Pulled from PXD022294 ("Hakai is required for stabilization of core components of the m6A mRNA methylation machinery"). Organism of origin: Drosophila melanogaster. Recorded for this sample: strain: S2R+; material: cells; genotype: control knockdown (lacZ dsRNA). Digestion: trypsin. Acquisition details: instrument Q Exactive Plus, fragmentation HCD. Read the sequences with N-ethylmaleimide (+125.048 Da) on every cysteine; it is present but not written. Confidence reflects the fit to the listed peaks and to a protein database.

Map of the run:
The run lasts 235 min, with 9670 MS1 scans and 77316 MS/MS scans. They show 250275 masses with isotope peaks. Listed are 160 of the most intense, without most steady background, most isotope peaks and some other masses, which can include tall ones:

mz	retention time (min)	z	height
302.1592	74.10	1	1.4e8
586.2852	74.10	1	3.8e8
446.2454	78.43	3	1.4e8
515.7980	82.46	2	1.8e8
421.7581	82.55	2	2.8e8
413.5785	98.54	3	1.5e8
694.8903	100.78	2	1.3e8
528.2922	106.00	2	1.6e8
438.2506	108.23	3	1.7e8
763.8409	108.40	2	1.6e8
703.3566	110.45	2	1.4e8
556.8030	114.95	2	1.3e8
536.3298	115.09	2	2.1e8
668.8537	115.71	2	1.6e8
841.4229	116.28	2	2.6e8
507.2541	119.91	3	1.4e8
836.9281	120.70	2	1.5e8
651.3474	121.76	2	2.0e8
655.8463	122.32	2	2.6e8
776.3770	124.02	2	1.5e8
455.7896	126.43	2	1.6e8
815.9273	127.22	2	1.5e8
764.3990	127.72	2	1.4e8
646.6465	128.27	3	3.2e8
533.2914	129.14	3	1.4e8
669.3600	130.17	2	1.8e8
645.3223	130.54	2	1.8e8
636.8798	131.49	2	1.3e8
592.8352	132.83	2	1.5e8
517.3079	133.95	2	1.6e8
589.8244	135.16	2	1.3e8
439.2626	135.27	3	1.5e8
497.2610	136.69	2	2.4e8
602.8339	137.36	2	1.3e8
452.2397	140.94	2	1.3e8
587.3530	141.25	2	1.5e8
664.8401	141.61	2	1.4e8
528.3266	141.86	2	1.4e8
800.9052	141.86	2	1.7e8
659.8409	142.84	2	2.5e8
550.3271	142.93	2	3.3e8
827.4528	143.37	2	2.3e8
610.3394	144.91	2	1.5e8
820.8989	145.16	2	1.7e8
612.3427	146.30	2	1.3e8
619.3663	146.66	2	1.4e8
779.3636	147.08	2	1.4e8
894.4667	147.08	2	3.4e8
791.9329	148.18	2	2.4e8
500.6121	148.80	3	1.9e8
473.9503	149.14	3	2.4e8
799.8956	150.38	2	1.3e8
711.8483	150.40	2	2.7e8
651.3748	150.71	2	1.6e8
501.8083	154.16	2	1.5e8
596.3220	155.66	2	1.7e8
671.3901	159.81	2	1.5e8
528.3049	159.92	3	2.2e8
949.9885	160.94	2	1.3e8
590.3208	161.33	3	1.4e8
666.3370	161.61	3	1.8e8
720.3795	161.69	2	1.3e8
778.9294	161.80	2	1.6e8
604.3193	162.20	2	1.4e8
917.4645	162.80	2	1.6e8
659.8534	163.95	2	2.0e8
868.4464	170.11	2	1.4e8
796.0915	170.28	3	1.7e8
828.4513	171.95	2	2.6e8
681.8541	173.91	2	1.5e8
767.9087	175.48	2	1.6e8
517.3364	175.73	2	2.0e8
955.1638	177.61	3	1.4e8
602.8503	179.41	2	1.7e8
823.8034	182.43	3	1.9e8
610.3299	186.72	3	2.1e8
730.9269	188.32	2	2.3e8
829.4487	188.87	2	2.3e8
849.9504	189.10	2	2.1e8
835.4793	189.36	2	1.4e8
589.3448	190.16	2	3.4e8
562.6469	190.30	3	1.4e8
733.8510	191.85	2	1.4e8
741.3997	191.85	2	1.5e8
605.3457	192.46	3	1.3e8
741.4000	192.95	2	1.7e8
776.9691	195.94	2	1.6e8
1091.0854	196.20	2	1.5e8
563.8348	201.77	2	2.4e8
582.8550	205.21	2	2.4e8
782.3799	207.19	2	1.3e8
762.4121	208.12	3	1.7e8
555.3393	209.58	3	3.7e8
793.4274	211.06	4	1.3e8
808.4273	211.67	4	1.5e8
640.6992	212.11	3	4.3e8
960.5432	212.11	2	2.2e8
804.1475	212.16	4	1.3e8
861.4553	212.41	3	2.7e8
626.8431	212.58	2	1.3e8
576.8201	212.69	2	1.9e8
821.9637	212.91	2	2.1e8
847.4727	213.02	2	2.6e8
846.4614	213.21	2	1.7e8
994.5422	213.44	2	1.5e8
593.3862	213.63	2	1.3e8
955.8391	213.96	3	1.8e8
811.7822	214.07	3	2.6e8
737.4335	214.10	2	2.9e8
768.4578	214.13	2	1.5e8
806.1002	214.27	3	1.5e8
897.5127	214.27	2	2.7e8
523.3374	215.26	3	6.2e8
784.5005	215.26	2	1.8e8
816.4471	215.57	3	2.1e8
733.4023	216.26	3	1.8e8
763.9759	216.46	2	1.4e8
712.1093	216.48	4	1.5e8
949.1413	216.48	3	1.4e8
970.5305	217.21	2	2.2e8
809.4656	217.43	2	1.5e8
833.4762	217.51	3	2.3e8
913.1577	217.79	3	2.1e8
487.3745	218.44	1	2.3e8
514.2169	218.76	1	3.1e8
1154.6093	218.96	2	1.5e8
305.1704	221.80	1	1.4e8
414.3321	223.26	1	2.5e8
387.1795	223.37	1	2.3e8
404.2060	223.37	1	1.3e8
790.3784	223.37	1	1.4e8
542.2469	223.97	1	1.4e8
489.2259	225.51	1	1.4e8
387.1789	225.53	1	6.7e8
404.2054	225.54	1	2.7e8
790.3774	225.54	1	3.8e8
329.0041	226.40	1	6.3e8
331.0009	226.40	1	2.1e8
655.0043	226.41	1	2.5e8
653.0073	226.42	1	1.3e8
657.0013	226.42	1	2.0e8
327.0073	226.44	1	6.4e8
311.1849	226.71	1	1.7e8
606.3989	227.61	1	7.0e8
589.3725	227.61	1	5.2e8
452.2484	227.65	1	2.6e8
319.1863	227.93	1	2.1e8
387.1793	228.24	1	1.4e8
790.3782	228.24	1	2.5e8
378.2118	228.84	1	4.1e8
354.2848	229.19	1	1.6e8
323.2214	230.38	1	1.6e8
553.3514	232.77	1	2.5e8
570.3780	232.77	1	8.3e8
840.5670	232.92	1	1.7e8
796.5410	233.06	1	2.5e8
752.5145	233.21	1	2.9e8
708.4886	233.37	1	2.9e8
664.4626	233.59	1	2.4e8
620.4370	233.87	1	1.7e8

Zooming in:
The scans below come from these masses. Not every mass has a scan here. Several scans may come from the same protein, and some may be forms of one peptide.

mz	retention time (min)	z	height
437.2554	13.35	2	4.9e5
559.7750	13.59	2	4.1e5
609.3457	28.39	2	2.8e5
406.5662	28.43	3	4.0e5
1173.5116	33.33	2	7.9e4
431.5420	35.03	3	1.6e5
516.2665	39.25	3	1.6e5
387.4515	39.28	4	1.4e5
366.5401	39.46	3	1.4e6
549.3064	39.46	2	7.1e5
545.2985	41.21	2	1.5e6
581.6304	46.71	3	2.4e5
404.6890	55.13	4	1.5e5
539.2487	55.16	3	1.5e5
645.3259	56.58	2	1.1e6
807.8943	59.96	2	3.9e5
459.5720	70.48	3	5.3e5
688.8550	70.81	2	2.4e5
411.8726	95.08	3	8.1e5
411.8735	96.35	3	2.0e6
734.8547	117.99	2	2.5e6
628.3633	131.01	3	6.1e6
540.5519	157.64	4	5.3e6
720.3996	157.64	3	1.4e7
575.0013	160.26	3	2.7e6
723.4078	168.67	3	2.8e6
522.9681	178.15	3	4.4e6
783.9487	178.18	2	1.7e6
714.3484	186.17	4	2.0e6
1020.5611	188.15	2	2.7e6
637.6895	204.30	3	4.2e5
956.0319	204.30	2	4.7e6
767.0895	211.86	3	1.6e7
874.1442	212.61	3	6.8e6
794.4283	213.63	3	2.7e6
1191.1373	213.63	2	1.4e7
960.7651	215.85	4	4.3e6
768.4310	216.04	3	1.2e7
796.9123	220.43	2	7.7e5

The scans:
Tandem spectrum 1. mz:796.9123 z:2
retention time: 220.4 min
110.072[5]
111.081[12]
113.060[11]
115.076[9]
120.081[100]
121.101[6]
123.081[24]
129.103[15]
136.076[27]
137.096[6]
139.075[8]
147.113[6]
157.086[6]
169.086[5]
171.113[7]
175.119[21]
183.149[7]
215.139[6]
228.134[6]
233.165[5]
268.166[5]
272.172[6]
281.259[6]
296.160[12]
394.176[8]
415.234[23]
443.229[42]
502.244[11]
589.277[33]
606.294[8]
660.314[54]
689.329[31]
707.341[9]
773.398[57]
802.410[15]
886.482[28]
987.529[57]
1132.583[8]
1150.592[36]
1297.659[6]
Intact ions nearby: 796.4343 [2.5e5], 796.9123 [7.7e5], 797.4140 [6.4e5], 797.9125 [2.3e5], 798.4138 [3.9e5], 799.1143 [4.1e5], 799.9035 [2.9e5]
Peak labels: 120.081 is Imm-F, 136.076 is Imm-Y, 175.119 is y1+, 215.139 is internal-TL, 268.166 is a3+, 296.160 is b3+, 415.234 is a4+, 443.229 is b4+, 502.244 is y3+, 589.277 is y4+, 606.294 is b5+, 660.314 is y5+, 689.329 is b6-H2O+, 707.341 is b6+, 773.398 is y6+, 802.410 is b7-H2O+, 886.482 is y7+, 987.529 is y8+, 1132.583 is y9-H2O+, 1150.592 is y9+, 1297.659 is y10+
Sequences that fit:
- (pyro)-QALFYTLLASCVR: 99%

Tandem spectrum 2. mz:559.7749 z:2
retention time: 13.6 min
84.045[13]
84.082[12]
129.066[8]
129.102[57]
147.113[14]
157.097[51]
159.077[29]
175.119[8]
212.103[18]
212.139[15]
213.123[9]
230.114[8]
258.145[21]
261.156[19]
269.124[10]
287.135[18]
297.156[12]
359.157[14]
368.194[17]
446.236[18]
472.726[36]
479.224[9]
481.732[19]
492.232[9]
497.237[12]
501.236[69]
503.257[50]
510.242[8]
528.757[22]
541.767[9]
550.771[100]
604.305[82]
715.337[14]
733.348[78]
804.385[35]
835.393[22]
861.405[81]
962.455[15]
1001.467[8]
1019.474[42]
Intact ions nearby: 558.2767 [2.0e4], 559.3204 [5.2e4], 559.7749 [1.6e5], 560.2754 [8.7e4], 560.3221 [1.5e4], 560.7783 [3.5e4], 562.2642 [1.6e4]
Peak labels: 84.045 is Imm-E-H2O, 84.082 is Imm-K-NH3, 129.066 is internal-GA, 129.102 is a2+, 147.113 is y1+, 157.097 is b2+, 159.077 is internal-GT, 212.103 is internal-TGA-H2O, 230.114 is internal-TGA, 258.145 is b3+, 261.156 is y2+, 287.135 is internal-GTGA, 297.156 is b4-H2O+, 359.157 is internal-TGAE, 368.194 is b5-H2O+, 446.236 is y4+, 472.726 is y10-H2O++, 481.732 is y10++, 497.237 is b6-H2O+, 501.236 is y11-H2O++, 503.257 is y5+, 510.242 is y11++, 550.771 is p-H2O++, 604.305 is y6+, 715.337 is y7-H2O+, 733.348 is y7+, 804.385 is y8+, 861.405 is y9+, 962.455 is y10+, 1001.467 is y11-H2O+, 1019.474 is y11+
Sequences that fit:
- VGTGAETGGQNK: 99%

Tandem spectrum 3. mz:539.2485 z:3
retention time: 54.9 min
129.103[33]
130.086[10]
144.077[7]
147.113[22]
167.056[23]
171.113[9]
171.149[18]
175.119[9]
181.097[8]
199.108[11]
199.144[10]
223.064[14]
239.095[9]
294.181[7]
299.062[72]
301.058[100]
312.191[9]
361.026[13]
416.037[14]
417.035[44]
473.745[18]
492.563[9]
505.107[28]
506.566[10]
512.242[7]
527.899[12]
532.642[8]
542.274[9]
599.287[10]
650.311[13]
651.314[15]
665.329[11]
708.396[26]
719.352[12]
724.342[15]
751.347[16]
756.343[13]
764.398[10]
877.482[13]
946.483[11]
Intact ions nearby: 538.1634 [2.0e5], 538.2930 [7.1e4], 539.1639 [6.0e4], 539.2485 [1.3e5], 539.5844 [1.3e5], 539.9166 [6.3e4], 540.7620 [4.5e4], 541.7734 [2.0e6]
Peak labels: 129.103 is y1-H2O+, 130.086 is y1-NH3+, 144.077 is a2+, 147.113 is y1+, 473.745 is y8++, 542.274 is y9++, 599.287 is y5+, 665.329 is y11++, 719.352 is y13-CH4SO++, 751.347 is y13++, 946.483 is y8+
Sequences that fit:
- NGDM(ox)VHPHIAAM(ox)YK: 90%

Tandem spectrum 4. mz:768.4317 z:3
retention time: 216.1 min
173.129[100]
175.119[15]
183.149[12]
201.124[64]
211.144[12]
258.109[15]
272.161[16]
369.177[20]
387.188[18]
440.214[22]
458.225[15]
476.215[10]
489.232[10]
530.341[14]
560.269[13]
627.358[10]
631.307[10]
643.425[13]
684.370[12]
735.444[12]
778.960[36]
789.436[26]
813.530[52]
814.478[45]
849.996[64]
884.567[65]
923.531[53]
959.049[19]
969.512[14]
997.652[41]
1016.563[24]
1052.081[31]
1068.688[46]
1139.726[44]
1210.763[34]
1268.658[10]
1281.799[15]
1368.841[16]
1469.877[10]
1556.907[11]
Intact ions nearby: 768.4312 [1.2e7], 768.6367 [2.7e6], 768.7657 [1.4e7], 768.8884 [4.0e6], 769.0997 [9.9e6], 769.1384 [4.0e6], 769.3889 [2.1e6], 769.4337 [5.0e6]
Peak labels: 173.129 is a2+, 175.119 is y1+, 201.124 is b2+, 258.109 is internal-ADA, 272.161 is b3+, 369.177 is b4-H2O+, 387.188 is b4+, 440.214 is b5-H2O+, 458.225 is b5+, 530.341 is y4+, 643.425 is y5+, 735.444 is y15++, 778.960 is y16++, 813.530 is y7+, 814.478 is y17++, 849.996 is y18++, 884.567 is y8+, 923.531 is y19++, 959.049 is y20++, 997.652 is y9+, 1016.563 is y21++, 1052.081 is y22++, 1068.688 is y10+, 1139.726 is y11+, 1210.763 is y12+, 1281.799 is y13+, 1368.841 is y14+, 1469.877 is y15+, 1556.907 is y16+
Sequences that fit:
- SLADAFAASTSAAAAIAGLINLKR: 99%

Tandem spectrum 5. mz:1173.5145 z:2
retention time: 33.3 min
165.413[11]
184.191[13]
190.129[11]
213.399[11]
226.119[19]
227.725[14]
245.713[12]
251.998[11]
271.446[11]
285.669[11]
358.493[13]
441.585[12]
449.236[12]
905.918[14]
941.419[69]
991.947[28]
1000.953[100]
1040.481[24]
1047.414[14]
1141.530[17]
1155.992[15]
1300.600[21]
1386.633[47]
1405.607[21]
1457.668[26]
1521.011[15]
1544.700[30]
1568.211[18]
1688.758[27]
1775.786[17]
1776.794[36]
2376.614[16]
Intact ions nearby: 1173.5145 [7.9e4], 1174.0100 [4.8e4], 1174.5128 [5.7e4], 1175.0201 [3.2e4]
Peak labels: 226.119 is internal-PQ, 449.236 is y5+, 941.419 is y11+, 991.947 is y23-H2O++, 1000.953 is y23++, 1040.481 is y12+, 1047.414 is b11+, 1141.530 is y13+, 1386.633 is y16+, 1405.607 is b15+, 1457.668 is y17+, 1544.700 is y18+, 1688.758 is y20+, 1775.786 is y21+, 1776.794 is y21+ iso1
Sequences that fit:
- ETDPQSGSSASGTTVSGSSSSSGSAK: 90%

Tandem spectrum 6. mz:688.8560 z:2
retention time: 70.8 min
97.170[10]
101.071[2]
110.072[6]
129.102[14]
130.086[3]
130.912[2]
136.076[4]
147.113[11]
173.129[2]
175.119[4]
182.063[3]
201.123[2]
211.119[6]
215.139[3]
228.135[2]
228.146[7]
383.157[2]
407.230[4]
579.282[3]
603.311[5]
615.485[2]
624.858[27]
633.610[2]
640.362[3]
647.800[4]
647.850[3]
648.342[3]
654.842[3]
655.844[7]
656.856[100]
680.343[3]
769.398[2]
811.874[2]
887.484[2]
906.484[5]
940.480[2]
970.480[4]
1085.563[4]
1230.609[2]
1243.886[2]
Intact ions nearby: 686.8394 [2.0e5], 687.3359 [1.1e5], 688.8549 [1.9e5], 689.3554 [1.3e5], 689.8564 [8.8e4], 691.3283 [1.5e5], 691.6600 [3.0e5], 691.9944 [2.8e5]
Peak labels: 129.102 is y1-H2O+, 130.086 is y1-NH3+, 147.113 is y1+, 211.119 is b2-NH3+, 228.146 is b2+, 407.230 is y3+, 579.282 is y5+, 656.856 is p-CH4SO++, 680.343 is p-NH3++, 906.484 is b9-CH4SO+, 970.480 is b9+, 1085.563 is y10-CH4SO+, 1230.609 is b11+
Sequences that fit:
- ARPLNM(ox)VGDM(ox)LK: 90%

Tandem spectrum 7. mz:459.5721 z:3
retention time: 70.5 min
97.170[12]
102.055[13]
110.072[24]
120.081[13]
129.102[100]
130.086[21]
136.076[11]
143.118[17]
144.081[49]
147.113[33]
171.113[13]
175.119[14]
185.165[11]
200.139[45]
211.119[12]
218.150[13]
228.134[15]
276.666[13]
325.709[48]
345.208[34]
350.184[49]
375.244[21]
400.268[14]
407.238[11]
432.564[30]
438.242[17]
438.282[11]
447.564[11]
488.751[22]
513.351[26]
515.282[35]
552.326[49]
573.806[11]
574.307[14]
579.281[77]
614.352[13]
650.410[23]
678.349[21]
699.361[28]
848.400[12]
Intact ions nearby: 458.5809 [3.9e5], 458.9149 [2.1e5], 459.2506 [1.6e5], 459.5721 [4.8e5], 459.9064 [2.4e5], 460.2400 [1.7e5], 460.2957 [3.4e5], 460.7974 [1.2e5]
Peak labels: 129.102 is y1-H2O+, 130.086 is y1-NH3+, 147.113 is y1+, 211.119 is b2-NH3+, 276.666 is b5++, 350.184 is b6++, 438.242 is p-CH4SO+++, 438.282 is b4+, 515.282 is y5-CH4SO+, 552.326 is b5+, 579.281 is y5+, 614.352 is y6-CH4SO+, 678.349 is y6+, 699.361 is b6+
Sequences that fit:
- ARPLNM(ox)VGDM(ox)LK: 99%

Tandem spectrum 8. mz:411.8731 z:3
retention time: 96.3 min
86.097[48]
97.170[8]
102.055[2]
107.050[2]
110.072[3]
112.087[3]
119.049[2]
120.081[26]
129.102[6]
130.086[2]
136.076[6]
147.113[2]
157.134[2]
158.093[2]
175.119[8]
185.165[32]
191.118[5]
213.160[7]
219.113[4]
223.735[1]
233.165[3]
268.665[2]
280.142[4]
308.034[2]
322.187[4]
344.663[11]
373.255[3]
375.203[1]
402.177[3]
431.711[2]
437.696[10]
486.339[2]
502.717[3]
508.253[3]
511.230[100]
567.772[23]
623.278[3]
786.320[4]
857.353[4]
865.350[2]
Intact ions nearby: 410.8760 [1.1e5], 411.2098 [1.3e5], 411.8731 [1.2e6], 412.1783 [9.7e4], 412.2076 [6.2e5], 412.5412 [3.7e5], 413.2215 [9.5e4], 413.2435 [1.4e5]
Peak labels: 86.097 is Imm-L/I, 102.055 is Imm-E, 112.087 is Imm-R-NH3, 120.081 is Imm-F, 158.093 is y1-NH3+, 175.119 is y1+, 185.165 is a2+, 191.118 is internal-FA-CO, 213.160 is b2+, 219.113 is internal-FA, 280.142 is y3++, 344.663 is y4++, 402.177 is y5++, 437.696 is y6++, 502.717 is y7-NH3++, 511.230 is y7++, 567.772 is y8++, 786.320 is y5-NH3+, 857.353 is y6-NH3+
Sequences that fit:
- VIFADECRR: 99%

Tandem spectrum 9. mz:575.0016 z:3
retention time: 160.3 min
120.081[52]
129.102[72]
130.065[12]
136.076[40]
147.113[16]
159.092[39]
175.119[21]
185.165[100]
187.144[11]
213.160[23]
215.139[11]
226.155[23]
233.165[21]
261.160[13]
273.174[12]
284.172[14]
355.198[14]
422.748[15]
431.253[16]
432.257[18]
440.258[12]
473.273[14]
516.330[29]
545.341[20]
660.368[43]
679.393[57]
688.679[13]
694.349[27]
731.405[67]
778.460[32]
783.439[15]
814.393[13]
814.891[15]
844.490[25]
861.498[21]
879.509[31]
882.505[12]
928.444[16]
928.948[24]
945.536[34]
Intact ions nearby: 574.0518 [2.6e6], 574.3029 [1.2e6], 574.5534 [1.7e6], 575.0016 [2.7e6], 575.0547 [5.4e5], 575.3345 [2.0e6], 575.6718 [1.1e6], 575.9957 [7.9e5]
Peak labels: 120.081 is Imm-F, 136.076 is Imm-Y, 175.119 is y1+, 185.165 is internal-LV-CO, 187.144 is internal-TL-CO, 213.160 is internal-LV, 215.139 is internal-TL, 273.174 is y4++, 422.748 is y7++, 431.253 is b7-H2O++, 432.257 is y3+, 440.258 is b7++, 473.273 is y8++, 516.330 is b4+, 545.341 is y4+, 660.368 is y5+, 679.393 is b5+, 731.405 is y6+, 778.460 is b6+, 844.490 is y7+, 861.498 is b7-H2O+, 879.509 is b7+, 945.536 is y8+
Sequences that fit:
- RLVFYVTLADIKER: 99%

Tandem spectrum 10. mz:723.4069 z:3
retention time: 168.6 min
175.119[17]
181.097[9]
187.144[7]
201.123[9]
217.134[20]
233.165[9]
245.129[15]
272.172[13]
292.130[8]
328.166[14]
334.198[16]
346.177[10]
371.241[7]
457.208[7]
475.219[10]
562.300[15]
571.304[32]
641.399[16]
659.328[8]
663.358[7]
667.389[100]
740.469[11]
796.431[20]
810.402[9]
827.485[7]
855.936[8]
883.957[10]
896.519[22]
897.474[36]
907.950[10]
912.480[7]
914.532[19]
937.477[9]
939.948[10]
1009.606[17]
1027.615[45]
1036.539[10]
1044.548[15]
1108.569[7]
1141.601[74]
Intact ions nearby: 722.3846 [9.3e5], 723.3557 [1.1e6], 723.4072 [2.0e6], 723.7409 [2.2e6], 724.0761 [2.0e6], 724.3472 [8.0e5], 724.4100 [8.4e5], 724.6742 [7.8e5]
Peak labels: 175.119 is y1+, 201.123 is internal-SL, 217.134 is internal-PF-CO, 245.129 is internal-PF, 272.172 is y2+, 328.166 is internal-PFT-H2O, 334.198 is y6++, 346.177 is internal-PFT, 371.241 is y3+, 475.219 is internal-PFTE, 562.300 is y10-H2O++, 571.304 is y10++, 641.399 is b6+, 667.389 is y6+, 740.469 is b7+, 796.431 is y7+, 896.519 is b9-H2O+, 897.474 is y8+, 914.532 is b9+, 1009.606 is b10-H2O+, 1027.615 is b10+, 1044.548 is y9+, 1141.601 is y10+
Sequences that fit:
- KLQGTLVSSLPFTEPAQVPR: 99%

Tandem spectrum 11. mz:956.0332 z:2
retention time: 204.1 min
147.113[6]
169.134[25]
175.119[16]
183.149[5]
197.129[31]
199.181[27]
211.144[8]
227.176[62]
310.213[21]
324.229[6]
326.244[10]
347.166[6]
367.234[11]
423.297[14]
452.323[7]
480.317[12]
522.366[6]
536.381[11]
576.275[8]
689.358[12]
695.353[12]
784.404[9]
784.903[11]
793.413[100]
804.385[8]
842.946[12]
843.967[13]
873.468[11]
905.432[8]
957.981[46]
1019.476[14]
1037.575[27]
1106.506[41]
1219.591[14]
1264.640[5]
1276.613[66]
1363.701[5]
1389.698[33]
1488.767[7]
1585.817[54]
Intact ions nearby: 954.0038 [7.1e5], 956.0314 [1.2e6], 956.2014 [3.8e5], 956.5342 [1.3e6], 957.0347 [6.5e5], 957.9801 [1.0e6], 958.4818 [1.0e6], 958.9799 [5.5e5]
Peak labels: 169.134 is internal-VP-CO, 175.119 is y1+, 197.129 is internal-VP, 199.181 is a2+, 227.176 is b2+, 310.213 is internal-LVP, 326.244 is b3+, 347.166 is y3+, 367.234 is internal-PVLG, 423.297 is b4+, 480.317 is internal-PVLGL, 522.366 is b5+, 576.275 is y5+, 689.358 is y6+, 695.353 is y13++, 784.404 is y15-H2O++, 784.903 is y15-NH3++, 793.413 is y15++, 804.385 is y7+, 842.946 is y16++, 905.432 is y8+, 1019.476 is y9+, 1106.506 is y10+, 1219.591 is y11+, 1276.613 is y12+, 1389.698 is y13+, 1488.767 is y14+, 1585.817 is y15+
Sequences that fit:
- LLVPVLGLSNTDLTQGDR: 99%

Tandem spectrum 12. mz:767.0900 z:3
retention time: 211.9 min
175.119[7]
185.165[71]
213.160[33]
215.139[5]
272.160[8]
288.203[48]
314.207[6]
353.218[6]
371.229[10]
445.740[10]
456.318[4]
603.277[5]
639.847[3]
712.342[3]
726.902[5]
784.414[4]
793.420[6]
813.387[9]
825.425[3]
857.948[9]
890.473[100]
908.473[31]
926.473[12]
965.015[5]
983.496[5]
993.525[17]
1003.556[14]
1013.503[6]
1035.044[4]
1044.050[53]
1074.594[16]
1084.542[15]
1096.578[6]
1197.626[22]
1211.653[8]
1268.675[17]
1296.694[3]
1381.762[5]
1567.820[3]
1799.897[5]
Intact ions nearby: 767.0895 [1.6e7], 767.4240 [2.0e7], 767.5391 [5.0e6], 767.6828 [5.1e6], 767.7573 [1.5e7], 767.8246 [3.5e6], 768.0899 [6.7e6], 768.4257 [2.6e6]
Peak labels: 175.119 is y1+, 185.165 is a2+, 213.160 is b2+, 215.139 is internal-IT, 272.160 is internal-ITG, 288.203 is y2+, 314.207 is b3+, 353.218 is b4-H2O+, 371.229 is b4+, 445.740 is y8++, 603.277 is internal-PGGLYD, 639.847 is b13-H2O++, 726.902 is y14++, 784.414 is y15++, 793.420 is y7+, 857.948 is y16++, 890.473 is y8+, 908.473 is y17++, 965.015 is y18++, 993.525 is y19++, 1003.556 is y9+, 1035.044 is y20-H2O++, 1044.050 is y20++, 1074.594 is y10+, 1211.653 is y11+, 1268.675 is y12+, 1296.694 is b13+, 1381.762 is y13+, 1567.820 is y15+
Sequences that fit:
- VITGITFDALGHAIPGGLYDIR: 99%

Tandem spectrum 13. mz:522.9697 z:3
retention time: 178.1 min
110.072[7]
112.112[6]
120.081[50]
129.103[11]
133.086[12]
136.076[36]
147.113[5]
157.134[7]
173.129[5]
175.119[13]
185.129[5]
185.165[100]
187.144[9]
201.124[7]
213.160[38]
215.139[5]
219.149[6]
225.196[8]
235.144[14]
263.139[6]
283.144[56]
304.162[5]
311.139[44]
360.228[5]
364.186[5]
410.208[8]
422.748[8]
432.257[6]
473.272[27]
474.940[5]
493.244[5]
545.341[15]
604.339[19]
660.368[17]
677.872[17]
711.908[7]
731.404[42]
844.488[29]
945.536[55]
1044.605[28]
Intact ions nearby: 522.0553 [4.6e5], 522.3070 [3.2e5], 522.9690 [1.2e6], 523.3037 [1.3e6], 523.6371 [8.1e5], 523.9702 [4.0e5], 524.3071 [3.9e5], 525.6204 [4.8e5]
Relative to scan 9, this peptide measures about 156.10 Da lighter. The peaks in common include scan 9's y3+, y4+, y5+, y6+, y7+, y7++, y8+ and y8++. Shifted by that mass: scan 9's b4+ to 360.228 (b3+ here).
Peak labels: 120.081 is Imm-F, 136.076 is Imm-Y, 157.134 is internal-LA-CO, 173.129 is internal-VT-CO, 175.119 is y1+, 185.129 is internal-LA, 185.165 is a2+, 187.144 is internal-TL-CO, 201.124 is internal-VT, 213.160 is b2+, 215.139 is internal-TL, 235.144 is internal-YV-CO, 263.139 is internal-YV, 283.144 is internal-FY-CO, 304.162 is y2+, 311.139 is internal-FY, 360.228 is b3+, 364.186 is internal-YVT, 410.208 is internal-VFY, 422.748 is y7++, 432.257 is y3+, 473.272 is y8++, 545.341 is y4+, 604.339 is y10++, 660.368 is y5+, 677.872 is y11++, 731.404 is y6+, 844.488 is y7+, 945.536 is y8+, 1044.605 is y9+
Sequences that fit:
- LVFYVTLADIKER: 99%

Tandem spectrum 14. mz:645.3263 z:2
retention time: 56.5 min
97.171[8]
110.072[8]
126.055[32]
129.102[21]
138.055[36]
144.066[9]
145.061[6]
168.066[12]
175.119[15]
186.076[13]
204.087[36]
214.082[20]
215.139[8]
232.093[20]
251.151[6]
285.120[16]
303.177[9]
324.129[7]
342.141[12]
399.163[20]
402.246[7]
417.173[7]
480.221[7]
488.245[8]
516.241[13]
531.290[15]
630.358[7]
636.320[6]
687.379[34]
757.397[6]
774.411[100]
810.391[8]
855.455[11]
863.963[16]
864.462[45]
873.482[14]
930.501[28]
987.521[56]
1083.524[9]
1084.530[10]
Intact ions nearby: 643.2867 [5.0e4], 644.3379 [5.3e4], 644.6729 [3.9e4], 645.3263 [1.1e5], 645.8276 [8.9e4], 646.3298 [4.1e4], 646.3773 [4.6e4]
Peak labels: 145.061 is b2+, 175.119 is y1+, 214.082 is b3-H2O+, 232.093 is b3+, 285.120 is b4-H2O+, 303.177 is y2+, 342.141 is b5-H2O+, 399.163 is b6-H2O+, 402.246 is y3+, 417.173 is b6+, 488.245 is a7+, 516.241 is b7+, 531.290 is y4+, 630.358 is y5+, 636.320 is p-H2O++, 687.379 is y6+, 774.411 is y7+, 873.482 is y8+, 930.501 is y9+, 987.521 is y10+
Sequences that fit:
- SGSAGGVSGVEVQR: 99%

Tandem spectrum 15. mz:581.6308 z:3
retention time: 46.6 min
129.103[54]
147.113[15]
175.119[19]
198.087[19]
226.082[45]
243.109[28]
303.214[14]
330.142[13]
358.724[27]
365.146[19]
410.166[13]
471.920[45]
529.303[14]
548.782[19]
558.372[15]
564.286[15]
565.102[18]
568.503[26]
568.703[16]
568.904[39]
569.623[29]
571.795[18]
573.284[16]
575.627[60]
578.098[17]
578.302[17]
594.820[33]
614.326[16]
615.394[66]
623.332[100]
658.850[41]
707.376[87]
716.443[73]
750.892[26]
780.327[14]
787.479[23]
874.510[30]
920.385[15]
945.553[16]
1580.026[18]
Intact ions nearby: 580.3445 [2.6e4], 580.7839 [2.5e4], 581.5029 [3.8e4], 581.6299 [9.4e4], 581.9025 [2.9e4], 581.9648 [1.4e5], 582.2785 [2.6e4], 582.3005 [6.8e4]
Peak labels: 129.103 is y1-H2O+, 147.113 is y1+, 226.082 is b2-NH3+, 243.109 is b2+, 303.214 is y2+, 330.142 is b3+, 358.724 is y7++, 410.166 is b4-NH3+, 471.920 is y16+++, 558.372 is y5+, 575.627 is p-H2O+++, 594.820 is y13++, 614.326 is y14-H2O++, 615.394 is y6+, 623.332 is y14++, 658.850 is y15++, 707.376 is y16++, 716.443 is y7+, 750.892 is y17++, 780.327 is b9-H2O+, 787.479 is y8+, 874.510 is y9+, 945.553 is y10+
Sequences that fit:
- QNSPAGGADASATGGVVRK: 99%

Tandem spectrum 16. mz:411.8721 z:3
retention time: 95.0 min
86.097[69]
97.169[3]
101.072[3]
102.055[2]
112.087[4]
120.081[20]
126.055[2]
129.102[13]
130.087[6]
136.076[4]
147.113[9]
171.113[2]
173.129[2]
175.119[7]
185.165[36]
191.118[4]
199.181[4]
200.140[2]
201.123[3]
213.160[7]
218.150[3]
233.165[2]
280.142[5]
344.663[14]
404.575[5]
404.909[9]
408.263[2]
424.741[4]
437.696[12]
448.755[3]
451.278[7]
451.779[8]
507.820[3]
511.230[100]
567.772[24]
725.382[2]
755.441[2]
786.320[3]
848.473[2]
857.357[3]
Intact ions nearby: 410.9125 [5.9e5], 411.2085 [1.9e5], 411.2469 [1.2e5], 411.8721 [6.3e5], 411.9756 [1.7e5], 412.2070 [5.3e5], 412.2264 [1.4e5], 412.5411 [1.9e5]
The same precursor as scan 8. The peaks in common include that scan's b2+, y1+, y3++, y4++, y6++, y7++ and y8++.
Peak labels: 86.097 is Imm-L/I, 102.055 is Imm-E, 112.087 is Imm-R-NH3, 120.081 is Imm-F, 175.119 is y1+, 185.165 is a2+, 213.160 is b2+, 280.142 is y3++, 344.663 is y4++, 437.696 is y6++, 511.230 is y7++, 567.772 is y8++, 786.320 is y5-NH3+, 857.357 is y6-NH3+
Sequences that fit:
- VIFADECRR: 99%

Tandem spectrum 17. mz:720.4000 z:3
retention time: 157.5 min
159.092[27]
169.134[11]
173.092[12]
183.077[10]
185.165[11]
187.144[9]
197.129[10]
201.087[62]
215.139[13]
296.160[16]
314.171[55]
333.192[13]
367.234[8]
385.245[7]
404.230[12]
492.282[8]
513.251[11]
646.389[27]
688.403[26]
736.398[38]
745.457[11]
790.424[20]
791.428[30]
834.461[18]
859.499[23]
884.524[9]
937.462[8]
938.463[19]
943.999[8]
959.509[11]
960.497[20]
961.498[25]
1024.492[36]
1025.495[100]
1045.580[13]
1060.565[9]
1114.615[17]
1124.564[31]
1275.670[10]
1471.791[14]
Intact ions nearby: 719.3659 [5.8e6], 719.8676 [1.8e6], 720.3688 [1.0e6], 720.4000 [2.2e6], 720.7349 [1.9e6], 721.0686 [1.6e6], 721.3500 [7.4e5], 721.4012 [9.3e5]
Peak labels: 159.092 is Imm-W, 492.282 is b4+, 646.389 is y5+, 688.403 is b6+, 736.398 is y12++, 745.457 is y6+, 834.461 is y14++, 859.499 is y7+, 884.524 is b8+, 959.509 is y16++, 1045.580 is y8+, 1114.615 is b10+, 1275.670 is y10+, 1471.791 is y12+
Sequences that fit:
- KLSYPVPVTEWNVTELRK: 90%
Probably co-isolated: EALVSM(ox)APAFAWK/2 at m/z 718.87, with 201.087 is b2+, 314.171 is b3+, 333.192 is y2+, 404.230 is y3+, 790.424 is y7+, 937.462 is y8+, 1024.492 is y9+

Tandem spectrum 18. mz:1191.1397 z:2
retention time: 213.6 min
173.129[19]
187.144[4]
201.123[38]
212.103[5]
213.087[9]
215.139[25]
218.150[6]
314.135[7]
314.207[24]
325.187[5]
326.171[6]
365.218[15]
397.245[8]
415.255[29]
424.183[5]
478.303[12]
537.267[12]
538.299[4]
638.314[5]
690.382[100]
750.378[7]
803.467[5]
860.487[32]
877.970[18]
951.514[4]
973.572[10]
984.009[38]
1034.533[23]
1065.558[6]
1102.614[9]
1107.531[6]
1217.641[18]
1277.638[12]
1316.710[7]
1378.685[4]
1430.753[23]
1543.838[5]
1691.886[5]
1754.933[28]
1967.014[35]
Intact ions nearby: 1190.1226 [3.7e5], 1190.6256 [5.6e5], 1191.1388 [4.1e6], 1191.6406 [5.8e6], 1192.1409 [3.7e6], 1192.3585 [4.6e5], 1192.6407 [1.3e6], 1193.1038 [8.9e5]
Peak labels: 173.129 is a2+, 187.144 is internal-IT-CO, 201.123 is b2+, 212.103 is internal-PN, 213.087 is internal-PD, 215.139 is internal-IT, 218.150 is y2+, 314.135 is internal-TPD, 314.207 is b3+, 325.187 is internal-PNI, 326.171 is internal-IPD, 365.218 is y3+, 397.245 is b4-H2O+, 415.255 is b4+, 424.183 is internal-PDPN, 478.303 is y4+, 537.267 is internal-PDPNI, 538.299 is internal-PNINV, 690.382 is y6+, 803.467 is y7+, 860.487 is y8+, 877.970 is y16++, 951.514 is b9+, 973.572 is y9+, 984.009 is y18++, 1034.533 is y19++, 1065.558 is b10+, 1102.614 is y10+, 1217.641 is y11+, 1316.710 is y12+, 1430.753 is y13+, 1543.838 is y14+, 1691.886 is b16+, 1754.933 is y16+, 1967.014 is y18+
Sequences that fit:
- TVITPDPNINVDEIGIPDIFAK: 90%

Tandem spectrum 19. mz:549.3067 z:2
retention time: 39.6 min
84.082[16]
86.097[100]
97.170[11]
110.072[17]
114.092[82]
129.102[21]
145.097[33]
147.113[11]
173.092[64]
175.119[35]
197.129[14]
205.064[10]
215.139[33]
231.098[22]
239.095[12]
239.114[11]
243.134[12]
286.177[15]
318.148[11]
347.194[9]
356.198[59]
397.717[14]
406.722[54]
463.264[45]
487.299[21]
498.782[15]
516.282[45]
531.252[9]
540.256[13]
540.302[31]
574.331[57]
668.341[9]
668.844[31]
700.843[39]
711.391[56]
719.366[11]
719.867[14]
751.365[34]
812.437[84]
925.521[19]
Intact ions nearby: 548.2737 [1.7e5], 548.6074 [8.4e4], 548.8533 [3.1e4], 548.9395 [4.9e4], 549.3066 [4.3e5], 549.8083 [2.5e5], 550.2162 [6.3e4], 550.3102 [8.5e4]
Peak labels: 86.097 is Imm-L/I, 110.072 is Imm-H, 145.097 is a2+, 173.092 is b2+, 175.119 is y1+, 197.129 is internal-IT-H2O, 215.139 is internal-IT, 239.114 is internal-TH, 286.177 is b3+, 347.194 is y6-H2O++, 356.198 is y6++, 397.717 is y7-H2O++, 406.722 is y7++, 463.264 is y8++, 487.299 is y4+, 498.782 is y9++, 540.302 is p-H2O++, 574.331 is y5+, 711.391 is y6+, 812.437 is y7+, 925.521 is y8+
Sequences that fit:
- TAITHSALQR: 99%

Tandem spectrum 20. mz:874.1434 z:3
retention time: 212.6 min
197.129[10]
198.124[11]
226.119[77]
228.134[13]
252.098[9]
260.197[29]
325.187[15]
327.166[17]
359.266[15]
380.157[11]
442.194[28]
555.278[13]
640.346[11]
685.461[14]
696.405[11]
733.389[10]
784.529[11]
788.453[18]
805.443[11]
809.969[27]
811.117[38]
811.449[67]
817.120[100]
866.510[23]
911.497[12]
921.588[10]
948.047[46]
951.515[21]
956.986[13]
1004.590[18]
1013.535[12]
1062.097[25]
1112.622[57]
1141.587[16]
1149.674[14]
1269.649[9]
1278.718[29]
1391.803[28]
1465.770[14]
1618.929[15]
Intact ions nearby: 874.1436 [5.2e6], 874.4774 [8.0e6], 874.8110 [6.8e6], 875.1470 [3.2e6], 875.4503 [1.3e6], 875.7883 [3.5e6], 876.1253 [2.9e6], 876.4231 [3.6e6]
Peak labels: 198.124 is internal-PQ-CO, 226.119 is internal-PQ, 228.134 is internal-IN, 252.098 is b3-NH3+, 260.197 is y2+, 327.166 is internal-PQT, 359.266 is y3+, 380.157 is b4-NH3+, 442.194 is internal-PQTD, 555.278 is internal-PQTDI, 685.461 is y6+, 696.405 is y12++, 784.529 is y7+, 809.969 is y14++, 817.120 is y21+++, 866.510 is y15++, 921.588 is y8+, 948.047 is y16++, 1004.590 is y17++, 1062.097 is y18++, 1112.622 is y19++, 1149.674 is y10+, 1278.718 is y11+, 1391.803 is y12+, 1618.929 is y14+
Sequences that fit:
- GNPQTDIYINIIENNHVLNVVLK: 99%

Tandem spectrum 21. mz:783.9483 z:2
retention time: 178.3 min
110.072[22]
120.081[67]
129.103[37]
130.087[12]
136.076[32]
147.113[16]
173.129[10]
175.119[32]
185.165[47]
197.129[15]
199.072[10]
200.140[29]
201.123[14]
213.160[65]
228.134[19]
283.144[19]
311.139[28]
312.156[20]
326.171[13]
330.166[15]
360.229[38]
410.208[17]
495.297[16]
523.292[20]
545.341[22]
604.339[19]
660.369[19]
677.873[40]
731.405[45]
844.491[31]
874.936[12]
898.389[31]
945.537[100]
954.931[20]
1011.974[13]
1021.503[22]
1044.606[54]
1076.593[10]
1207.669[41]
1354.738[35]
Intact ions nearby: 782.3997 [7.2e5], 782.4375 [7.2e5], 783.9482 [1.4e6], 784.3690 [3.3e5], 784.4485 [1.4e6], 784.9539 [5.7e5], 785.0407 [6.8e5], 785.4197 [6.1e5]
Same neutral mass as scan 13, in a different charge state and at about the same time. Recurring here: that scan's y4+, y5+, y6+, y7+, y8+, y9+, y10++ and y11++.
Peak labels: 120.081 is Imm-F, 136.076 is Imm-Y, 173.129 is internal-VT-CO, 175.119 is y1+, 185.165 is a2+, 201.123 is internal-VT, 213.160 is b2+, 283.144 is internal-FY-CO, 311.139 is internal-FY, 360.229 is b3+, 410.208 is internal-VFY, 495.297 is a4+, 523.292 is b4+, 545.341 is y4+, 604.339 is y10++, 660.369 is y5+, 677.873 is y11++, 731.405 is y6+, 844.491 is y7+, 945.537 is y8+, 1044.606 is y9+, 1207.669 is y10+, 1354.738 is y11+
Sequences that fit:
- LVFYVTLADIKER: 99%

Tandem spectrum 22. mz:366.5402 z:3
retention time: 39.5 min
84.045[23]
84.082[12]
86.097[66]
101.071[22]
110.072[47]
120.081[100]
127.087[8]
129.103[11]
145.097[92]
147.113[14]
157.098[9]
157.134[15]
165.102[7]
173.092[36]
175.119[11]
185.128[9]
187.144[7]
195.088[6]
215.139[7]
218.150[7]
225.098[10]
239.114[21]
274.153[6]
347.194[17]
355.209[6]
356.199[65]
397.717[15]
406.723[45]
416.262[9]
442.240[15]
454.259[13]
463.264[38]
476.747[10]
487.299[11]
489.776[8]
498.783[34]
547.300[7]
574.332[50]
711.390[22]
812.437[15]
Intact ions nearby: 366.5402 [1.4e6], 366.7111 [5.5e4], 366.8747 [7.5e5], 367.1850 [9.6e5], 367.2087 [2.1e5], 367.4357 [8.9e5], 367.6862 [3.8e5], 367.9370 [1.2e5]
The same neutral mass as scan 19, at another charge and at about the same time. The peaks in common include that scan's y4+, y5+, y6+, y6++, y7+, y7++, y8++ and y9++.
Peak labels: 84.045 is Imm-Q-NH3, 86.097 is Imm-L/I, 101.071 is Imm-Q, 110.072 is Imm-H, 145.097 is a2+, 157.134 is internal-AI-CO, 173.092 is b2+, 175.119 is y1+, 185.128 is internal-AI, 187.144 is internal-IT-CO, 215.139 is internal-IT, 225.098 is internal-HS, 239.114 is internal-TH, 347.194 is y6-H2O++, 356.199 is y6++, 397.717 is y7-H2O++, 406.723 is y7++, 416.262 is y3+, 454.259 is y8-H2O++, 463.264 is y8++, 487.299 is y4+, 489.776 is y9-H2O++, 498.783 is y9++, 574.332 is y5+, 711.390 is y6+, 812.437 is y7+
Sequences that fit:
- TAITHSALQR: 99%

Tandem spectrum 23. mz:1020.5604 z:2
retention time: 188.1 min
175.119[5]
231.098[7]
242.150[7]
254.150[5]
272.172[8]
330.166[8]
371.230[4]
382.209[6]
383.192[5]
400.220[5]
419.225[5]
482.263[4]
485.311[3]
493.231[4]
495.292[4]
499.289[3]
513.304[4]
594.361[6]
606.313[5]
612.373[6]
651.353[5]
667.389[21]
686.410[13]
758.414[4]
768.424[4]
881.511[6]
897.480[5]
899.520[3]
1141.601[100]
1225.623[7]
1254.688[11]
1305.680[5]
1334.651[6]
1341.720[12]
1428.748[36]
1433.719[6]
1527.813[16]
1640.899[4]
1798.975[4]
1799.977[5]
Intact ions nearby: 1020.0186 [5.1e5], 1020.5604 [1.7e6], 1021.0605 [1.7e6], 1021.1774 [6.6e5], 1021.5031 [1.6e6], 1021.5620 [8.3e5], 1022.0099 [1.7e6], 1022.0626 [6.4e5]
Against scan 10, this peptide measures about 128.09 Da lighter. Recurring here: scan 10's y1+, y2+, y6+, y8+ and y10+. Shifted by that mass: scan 10's b6+ to 513.304 (b5+ here), b7+ to 612.373 (b6+ here), b10+ to 899.520 (b9+ here).
Peak labels: 175.119 is y1+, 231.098 is internal-TE, 242.150 is b2+, 272.172 is y2+, 371.230 is internal-GTLV, 382.209 is b4-H2O+, 383.192 is b4-NH3+, 400.220 is b4+, 485.311 is a5+, 495.292 is b5-H2O+, 513.304 is b5+, 594.361 is b6-H2O+, 612.373 is b6+, 667.389 is y6+, 768.424 is b8-H2O+, 881.511 is b9-H2O+, 897.480 is y8+, 899.520 is b9+, 1141.601 is y10+, 1254.688 is y11+, 1341.720 is y12+, 1428.748 is y13+, 1527.813 is y14+, 1640.899 is y15+, 1798.975 is y17+, 1799.977 is y17+ iso1
Sequences that fit:
- LQGTLVSSLPFTEPAQVPR: 99%

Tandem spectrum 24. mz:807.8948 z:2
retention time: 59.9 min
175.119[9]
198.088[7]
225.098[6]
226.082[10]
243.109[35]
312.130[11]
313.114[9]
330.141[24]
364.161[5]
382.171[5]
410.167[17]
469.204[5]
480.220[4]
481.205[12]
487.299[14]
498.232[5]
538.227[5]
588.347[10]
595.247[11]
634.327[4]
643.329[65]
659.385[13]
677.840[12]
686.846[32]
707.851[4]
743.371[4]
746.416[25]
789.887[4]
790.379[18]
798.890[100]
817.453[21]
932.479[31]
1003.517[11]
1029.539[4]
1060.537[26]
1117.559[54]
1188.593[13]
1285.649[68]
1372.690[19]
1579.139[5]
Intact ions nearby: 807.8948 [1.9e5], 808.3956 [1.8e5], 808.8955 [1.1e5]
Against scan 15, this peptide measures about 128.10 Da lighter. The peaks in common include that scan's b2+ and b3+. Shifted by that mass: scan 15's y2+ to 175.119 (y1+ here), y6+ to 487.299 (y5+ here), y7+ to 588.347 (y6+ here), y8+ to 659.385 (y7+ here), y9+ to 746.416 (y8+ here).
Peak labels: 175.119 is y1+, 225.098 is b2-H2O+, 226.082 is b2-NH3+, 243.109 is b2+, 312.130 is b3-H2O+, 313.114 is b3-NH3+, 330.141 is b3+, 410.167 is b4-NH3+, 469.204 is internal-PAGGAD, 480.220 is b5-H2O+, 481.205 is b5-NH3+, 487.299 is y5+, 498.232 is b5+, 538.227 is b6-NH3+, 588.347 is y6+, 595.247 is b7-NH3+, 634.327 is y15-H2O++, 643.329 is y15++, 659.385 is y7+, 677.840 is y16-H2O++, 686.846 is y16++, 746.416 is y8+, 798.890 is p-H2O++, 817.453 is y9+, 932.479 is y10+, 1003.517 is y11+, 1060.537 is y12+, 1117.559 is y13+, 1188.593 is y14+, 1285.649 is y15+, 1372.690 is y16+
Sequences that fit:
- QNSPAGGADASATGGVVR: 99%

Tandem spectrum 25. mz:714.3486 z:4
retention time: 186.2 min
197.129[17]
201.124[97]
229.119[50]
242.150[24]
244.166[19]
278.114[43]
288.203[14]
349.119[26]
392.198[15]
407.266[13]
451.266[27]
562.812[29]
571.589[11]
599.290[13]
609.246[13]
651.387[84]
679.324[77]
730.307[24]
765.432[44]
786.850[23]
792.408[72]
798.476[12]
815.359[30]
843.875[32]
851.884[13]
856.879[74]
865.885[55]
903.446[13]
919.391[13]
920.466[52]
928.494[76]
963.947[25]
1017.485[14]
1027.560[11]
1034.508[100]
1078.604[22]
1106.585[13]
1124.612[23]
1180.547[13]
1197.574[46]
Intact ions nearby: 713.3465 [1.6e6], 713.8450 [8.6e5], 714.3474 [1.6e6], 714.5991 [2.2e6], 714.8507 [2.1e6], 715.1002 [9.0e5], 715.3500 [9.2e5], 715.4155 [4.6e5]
Peak labels: 242.150 is b2+, 392.198 is internal-PFF, 407.266 is y3+, 562.812 is y9++, 609.246 is b10++, 651.387 is y5+, 730.307 is b12++, 765.432 is y6+, 786.850 is b13++, 815.359 is b14++, 856.879 is b15-H2O++, 865.885 is b15++, 928.494 is y7+, 963.947 is b17++, 1027.560 is y8+, 1124.612 is y9+
Sequences that fit:
- LQDCPGHM(ox)GHIELGTPVYNPFFIK: 90%

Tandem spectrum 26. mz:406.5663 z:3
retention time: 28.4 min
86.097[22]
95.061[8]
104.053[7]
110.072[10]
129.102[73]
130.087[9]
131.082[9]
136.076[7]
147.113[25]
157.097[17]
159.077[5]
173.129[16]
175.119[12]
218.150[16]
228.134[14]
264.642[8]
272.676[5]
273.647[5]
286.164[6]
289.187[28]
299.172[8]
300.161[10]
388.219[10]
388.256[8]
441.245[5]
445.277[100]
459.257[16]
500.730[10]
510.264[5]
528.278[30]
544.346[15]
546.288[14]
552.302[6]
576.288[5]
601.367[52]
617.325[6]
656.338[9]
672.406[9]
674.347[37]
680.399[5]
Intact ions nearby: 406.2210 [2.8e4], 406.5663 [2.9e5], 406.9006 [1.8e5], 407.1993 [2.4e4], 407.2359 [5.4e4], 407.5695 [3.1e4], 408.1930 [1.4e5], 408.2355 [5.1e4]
Peak labels: 129.102 is y1-H2O+, 130.087 is y1-NH3+, 131.082 is internal-AS-CO, 147.113 is y1+, 157.097 is internal-GV, 159.077 is internal-AS, 218.150 is y2+, 228.134 is internal-AGV, 264.642 is b6-H2O++, 272.676 is y6++, 273.647 is b6++, 289.187 is y3+, 299.172 is b3-H2O+, 388.219 is b4+, 388.256 is y4+, 441.245 is b5-H2O+, 445.277 is y5+, 459.257 is b5+, 528.278 is b6-H2O+, 544.346 is y6+, 546.288 is b6+, 601.367 is y7+, 617.325 is b7+, 656.338 is b8-H2O+, 672.406 is y8+, 674.347 is b8+
Sequences that fit:
- KSTAASAGVGVAAK: 99%

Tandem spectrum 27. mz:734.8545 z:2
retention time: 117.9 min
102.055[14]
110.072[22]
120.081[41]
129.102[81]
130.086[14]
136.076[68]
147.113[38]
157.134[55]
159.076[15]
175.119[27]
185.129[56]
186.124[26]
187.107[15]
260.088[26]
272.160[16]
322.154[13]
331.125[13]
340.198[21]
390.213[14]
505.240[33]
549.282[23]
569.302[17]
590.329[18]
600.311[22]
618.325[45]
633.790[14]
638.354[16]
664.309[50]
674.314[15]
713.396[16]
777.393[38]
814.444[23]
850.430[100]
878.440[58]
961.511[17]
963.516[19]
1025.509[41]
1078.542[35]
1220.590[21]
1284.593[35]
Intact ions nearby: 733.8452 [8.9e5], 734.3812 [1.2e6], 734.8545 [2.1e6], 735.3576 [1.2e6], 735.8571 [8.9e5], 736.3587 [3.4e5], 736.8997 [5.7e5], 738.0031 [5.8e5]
Peak labels: 120.081 is Imm-F, 157.134 is a2+, 175.119 is y1+, 185.129 is b2+, 260.088 is internal-SGD, 272.160 is b3+, 322.154 is y2+, 331.125 is internal-ASGD, 549.282 is y4+, 600.311 is y5-CH4SO+, 633.790 is y11-H2O++, 664.309 is y5+, 674.314 is b7-H2O+, 713.396 is y6-CH4SO+, 777.393 is y6+, 814.444 is y7-CH4SO+, 878.440 is y7+, 961.511 is y8-CH4SO+, 1025.509 is y8+, 1220.590 is y11-CH4SO+, 1284.593 is y11+
Sequences that fit:
- LASGDFTIDQVM(ox)R: 90%

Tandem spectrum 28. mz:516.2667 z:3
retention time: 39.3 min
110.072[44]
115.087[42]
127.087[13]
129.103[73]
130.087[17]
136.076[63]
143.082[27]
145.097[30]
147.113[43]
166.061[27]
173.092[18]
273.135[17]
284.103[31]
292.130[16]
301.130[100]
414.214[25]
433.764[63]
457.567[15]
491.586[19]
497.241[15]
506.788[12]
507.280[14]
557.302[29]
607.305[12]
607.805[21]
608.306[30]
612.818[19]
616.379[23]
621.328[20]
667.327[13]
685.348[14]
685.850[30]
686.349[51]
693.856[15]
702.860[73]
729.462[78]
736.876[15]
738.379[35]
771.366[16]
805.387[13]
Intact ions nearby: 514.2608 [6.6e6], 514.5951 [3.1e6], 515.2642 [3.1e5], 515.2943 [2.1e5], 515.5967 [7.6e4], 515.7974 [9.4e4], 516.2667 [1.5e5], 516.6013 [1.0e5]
Peak labels: 110.072 is Imm-H, 115.087 is a2+, 129.103 is y1-H2O+, 130.087 is y1-NH3+, 136.076 is Imm-Y, 143.082 is b2+, 147.113 is y1+, 557.302 is y10++, 612.818 is y11-NH3++, 621.328 is y11++, 693.856 is y12-H2O++, 702.860 is y12++, 738.379 is y13++, 771.366 is y7+
Sequences that fit:
- AAYQTLKGETAHEK: 90%

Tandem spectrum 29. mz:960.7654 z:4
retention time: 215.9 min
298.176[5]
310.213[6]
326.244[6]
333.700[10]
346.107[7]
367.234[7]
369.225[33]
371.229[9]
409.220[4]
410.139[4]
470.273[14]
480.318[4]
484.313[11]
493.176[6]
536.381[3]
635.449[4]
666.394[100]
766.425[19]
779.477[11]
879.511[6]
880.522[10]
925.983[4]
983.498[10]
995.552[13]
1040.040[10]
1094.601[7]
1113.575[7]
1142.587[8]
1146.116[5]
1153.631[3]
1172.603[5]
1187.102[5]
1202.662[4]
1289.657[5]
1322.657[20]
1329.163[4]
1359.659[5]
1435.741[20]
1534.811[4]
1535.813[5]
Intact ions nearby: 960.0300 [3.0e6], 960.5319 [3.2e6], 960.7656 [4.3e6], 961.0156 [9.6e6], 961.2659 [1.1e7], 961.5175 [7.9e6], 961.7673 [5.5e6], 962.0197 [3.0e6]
Peak labels: 298.176 is internal-PVT, 310.213 is internal-LVP, 326.244 is b3+, 333.700 is y6++, 367.234 is internal-PVLG, 369.225 is y3+, 371.229 is internal-LGLS, 410.139 is internal-FM(ox)D, 470.273 is y4+, 480.318 is internal-PVLGL, 635.449 is b6+, 666.394 is y6+, 779.477 is y7+, 880.522 is y8+, 995.552 is y9+, 1142.587 is y10+, 1146.116 is b22++, 1202.662 is b23++, 1289.657 is y11+
Sequences that fit:
- LLVPVLGLSNTDLTQGDRSPVDLFFM(ox)DTLPVTPPR: 90%

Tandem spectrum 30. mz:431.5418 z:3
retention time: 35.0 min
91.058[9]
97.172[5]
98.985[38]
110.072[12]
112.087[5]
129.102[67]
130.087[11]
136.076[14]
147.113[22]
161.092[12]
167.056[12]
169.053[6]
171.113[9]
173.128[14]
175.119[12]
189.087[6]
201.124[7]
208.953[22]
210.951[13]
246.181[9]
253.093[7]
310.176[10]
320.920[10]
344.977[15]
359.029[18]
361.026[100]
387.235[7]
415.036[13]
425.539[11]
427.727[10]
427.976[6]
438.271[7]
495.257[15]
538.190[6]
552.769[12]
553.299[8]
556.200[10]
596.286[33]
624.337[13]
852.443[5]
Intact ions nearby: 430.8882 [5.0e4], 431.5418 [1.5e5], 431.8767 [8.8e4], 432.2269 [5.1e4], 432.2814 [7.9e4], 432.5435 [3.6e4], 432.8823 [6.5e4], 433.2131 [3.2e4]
Peak labels: 110.072 is Imm-H, 129.102 is y1-H2O+, 130.087 is y1-NH3+, 136.076 is Imm-Y, 147.113 is y1+, 161.092 is a2+, 189.087 is b2+, 310.176 is y2+, 425.539 is p-H2O+++, 438.271 is y3+, 495.257 is y8++, 538.190 is b5-H2O+, 552.769 is y9++, 553.299 is y4+, 556.200 is b5+, 596.286 is y10++, 624.337 is y5+, 852.443 is y7+
Sequences that fit:
- TSDHDIADKYK: 99%

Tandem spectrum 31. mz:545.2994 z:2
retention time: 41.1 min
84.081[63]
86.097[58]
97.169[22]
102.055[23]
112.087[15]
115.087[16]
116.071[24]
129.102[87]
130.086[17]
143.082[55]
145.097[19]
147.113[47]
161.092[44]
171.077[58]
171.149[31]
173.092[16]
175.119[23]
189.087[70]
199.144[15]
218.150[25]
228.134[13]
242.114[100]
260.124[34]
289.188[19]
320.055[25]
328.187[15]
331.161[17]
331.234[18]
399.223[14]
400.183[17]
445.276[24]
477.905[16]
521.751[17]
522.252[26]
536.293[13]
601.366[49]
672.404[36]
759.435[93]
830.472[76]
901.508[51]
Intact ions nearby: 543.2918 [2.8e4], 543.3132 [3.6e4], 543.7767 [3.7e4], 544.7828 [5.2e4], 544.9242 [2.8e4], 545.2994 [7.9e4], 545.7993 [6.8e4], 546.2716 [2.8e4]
Relative to scan 26, the neutral mass is about 128.09 Da lighter. Recurring here: that scan's y1+, y2+, y3+, y5+, y7+ and y8+. Moved by the same mass: scan 26's b4+ to 260.124 (b3+ here), b5+ to 331.161 (b4+ here).
Peak labels: 84.081 is Imm-K-NH3, 115.087 is internal-AA-CO, 129.102 is y1-H2O+, 130.086 is y1-NH3+, 143.082 is internal-AA, 145.097 is internal-TA-CO, 147.113 is y1+, 161.092 is a2+, 171.077 is b2-H2O+, 173.092 is internal-TA, 189.087 is b2+, 218.150 is y2+, 228.134 is internal-AGV, 242.114 is b3-H2O+, 260.124 is b3+, 289.188 is y3+, 331.161 is b4+, 400.183 is b5-H2O+, 445.276 is y5+, 536.293 is p-H2O++, 601.366 is y7+, 672.404 is y8+, 759.435 is y9+, 830.472 is y10+, 901.508 is y11+
Sequences that fit:
- STAASAGVGVAAK: 99%

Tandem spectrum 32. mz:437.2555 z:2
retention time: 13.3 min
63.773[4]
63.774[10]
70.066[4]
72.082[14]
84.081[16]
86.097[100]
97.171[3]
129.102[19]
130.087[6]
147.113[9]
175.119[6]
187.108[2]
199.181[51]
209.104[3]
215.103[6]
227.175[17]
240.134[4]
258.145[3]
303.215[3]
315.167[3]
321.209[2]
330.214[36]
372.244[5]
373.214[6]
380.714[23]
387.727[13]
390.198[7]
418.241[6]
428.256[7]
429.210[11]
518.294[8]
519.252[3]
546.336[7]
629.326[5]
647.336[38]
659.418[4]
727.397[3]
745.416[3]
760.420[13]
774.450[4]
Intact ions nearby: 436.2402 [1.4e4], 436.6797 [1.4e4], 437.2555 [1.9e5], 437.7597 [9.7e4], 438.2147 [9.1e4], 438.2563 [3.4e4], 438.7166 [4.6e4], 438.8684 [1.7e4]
Peak labels: 84.081 is Imm-K-NH3, 86.097 is Imm-L/I, 129.102 is y1-H2O+, 130.087 is y1-NH3+, 147.113 is y1+, 199.181 is a2+, 227.175 is b2+, 258.145 is y2-H2O+, 315.167 is y5-H2O++, 380.714 is y6++, 390.198 is y3+, 518.294 is y4+, 629.326 is y5-H2O+, 647.336 is y5+, 727.397 is b6+, 760.420 is y6+
Sequences that fit:
- LLEKNEK: 99%

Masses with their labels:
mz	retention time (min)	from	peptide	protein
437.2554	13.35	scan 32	LLEKNEK	RpI1
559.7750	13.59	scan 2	VGTGAETGGQNK	RpI1
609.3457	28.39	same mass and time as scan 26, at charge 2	KSTAASAGVGVAAK	MED1
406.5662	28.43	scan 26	KSTAASAGVGVAAK	MED1
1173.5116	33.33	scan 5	ETDPQSGSSASGTTVSGSSSSSGSAK	MED1
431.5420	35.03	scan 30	TSDHDIADKYK	MED1
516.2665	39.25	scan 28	AAYQTLKGETAHEK	RpI1
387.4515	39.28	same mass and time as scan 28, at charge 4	AAYQTLKGETAHEK	RpI1
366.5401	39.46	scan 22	TAITHSALQR	RpI1
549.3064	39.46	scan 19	TAITHSALQR	RpI1
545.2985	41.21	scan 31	STAASAGVGVAAK	MED1
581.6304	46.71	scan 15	QNSPAGGADASATGGVVRK	MED1
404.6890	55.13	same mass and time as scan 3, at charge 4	NGDM(ox)VHPHIAAM(ox)YK	RpI1
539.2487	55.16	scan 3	NGDM(ox)VHPHIAAM(ox)YK	RpI1
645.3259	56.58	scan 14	SGSAGGVSGVEVQR	MED1
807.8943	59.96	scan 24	QNSPAGGADASATGGVVR	MED1
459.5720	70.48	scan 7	ARPLNM(ox)VGDM(ox)LK	RpI1
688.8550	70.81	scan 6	ARPLNM(ox)VGDM(ox)LK	RpI1
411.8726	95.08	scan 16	VIFADECRR	RpI1
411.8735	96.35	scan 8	VIFADECRR	RpI1
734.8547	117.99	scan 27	LASGDFTIDQVM(ox)R	MED1
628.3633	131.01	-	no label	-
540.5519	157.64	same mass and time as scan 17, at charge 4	KLSYPVPVTEWNVTELRK	RpI1
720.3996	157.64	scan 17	KLSYPVPVTEWNVTELRK	RpI1
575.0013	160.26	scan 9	RLVFYVTLADIKER	RpI1
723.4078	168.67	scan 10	KLQGTLVSSLPFTEPAQVPR	MED1
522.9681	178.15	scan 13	LVFYVTLADIKER	RpI1
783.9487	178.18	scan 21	LVFYVTLADIKER	RpI1
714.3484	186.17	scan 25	LQDCPGHM(ox)GHIELGTPVYNPFFIK	RpI1
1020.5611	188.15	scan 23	LQGTLVSSLPFTEPAQVPR	MED1
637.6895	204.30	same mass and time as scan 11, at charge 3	LLVPVLGLSNTDLTQGDR	RpI1
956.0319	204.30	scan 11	LLVPVLGLSNTDLTQGDR	RpI1
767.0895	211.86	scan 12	VITGITFDALGHAIPGGLYDIR	RpI1
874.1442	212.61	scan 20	GNPQTDIYINIIENNHVLNVVLK	RpI1
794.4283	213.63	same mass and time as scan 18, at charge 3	TVITPDPNINVDEIGIPDIFAK	RpI1
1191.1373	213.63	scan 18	TVITPDPNINVDEIGIPDIFAK	RpI1
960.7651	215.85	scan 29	LLVPVLGLSNTDLTQGDRSPVDLFFM(ox)DTLPVTPPR	RpI1
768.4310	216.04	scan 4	SLADAFAASTSAAAAIAGLINLKR	MED1
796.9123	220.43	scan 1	(pyro)-QALFYTLLASCVR	MED1

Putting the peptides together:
- Scans 1, 4, 5, 10, 14, 15, 23, 24, 26, 27, 30 and 31: 12 peptides of Mediator of RNA polymerase II transcription subunit 1 (MED1, Q9VP05). These scans cover residues 251-263, 392-411, 419-431, 592-652, 677-690, 738-751 and 809-827 of its 1475 residues.
- Scans 2, 3, 6, 7, 8, 9, 11, 12, 13, 16, 17, 18, 19, 20, 21, 22, 25, 28, 29 and 32: 16 peptides of DNA-directed RNA polymerase I subunit RPA1 (RpI1, P91875). These scans cover residues 34-55, 72-95, 159-179, 193-202, 223-257, 272-341, 356-369 and 425-464 of its 1642 residues.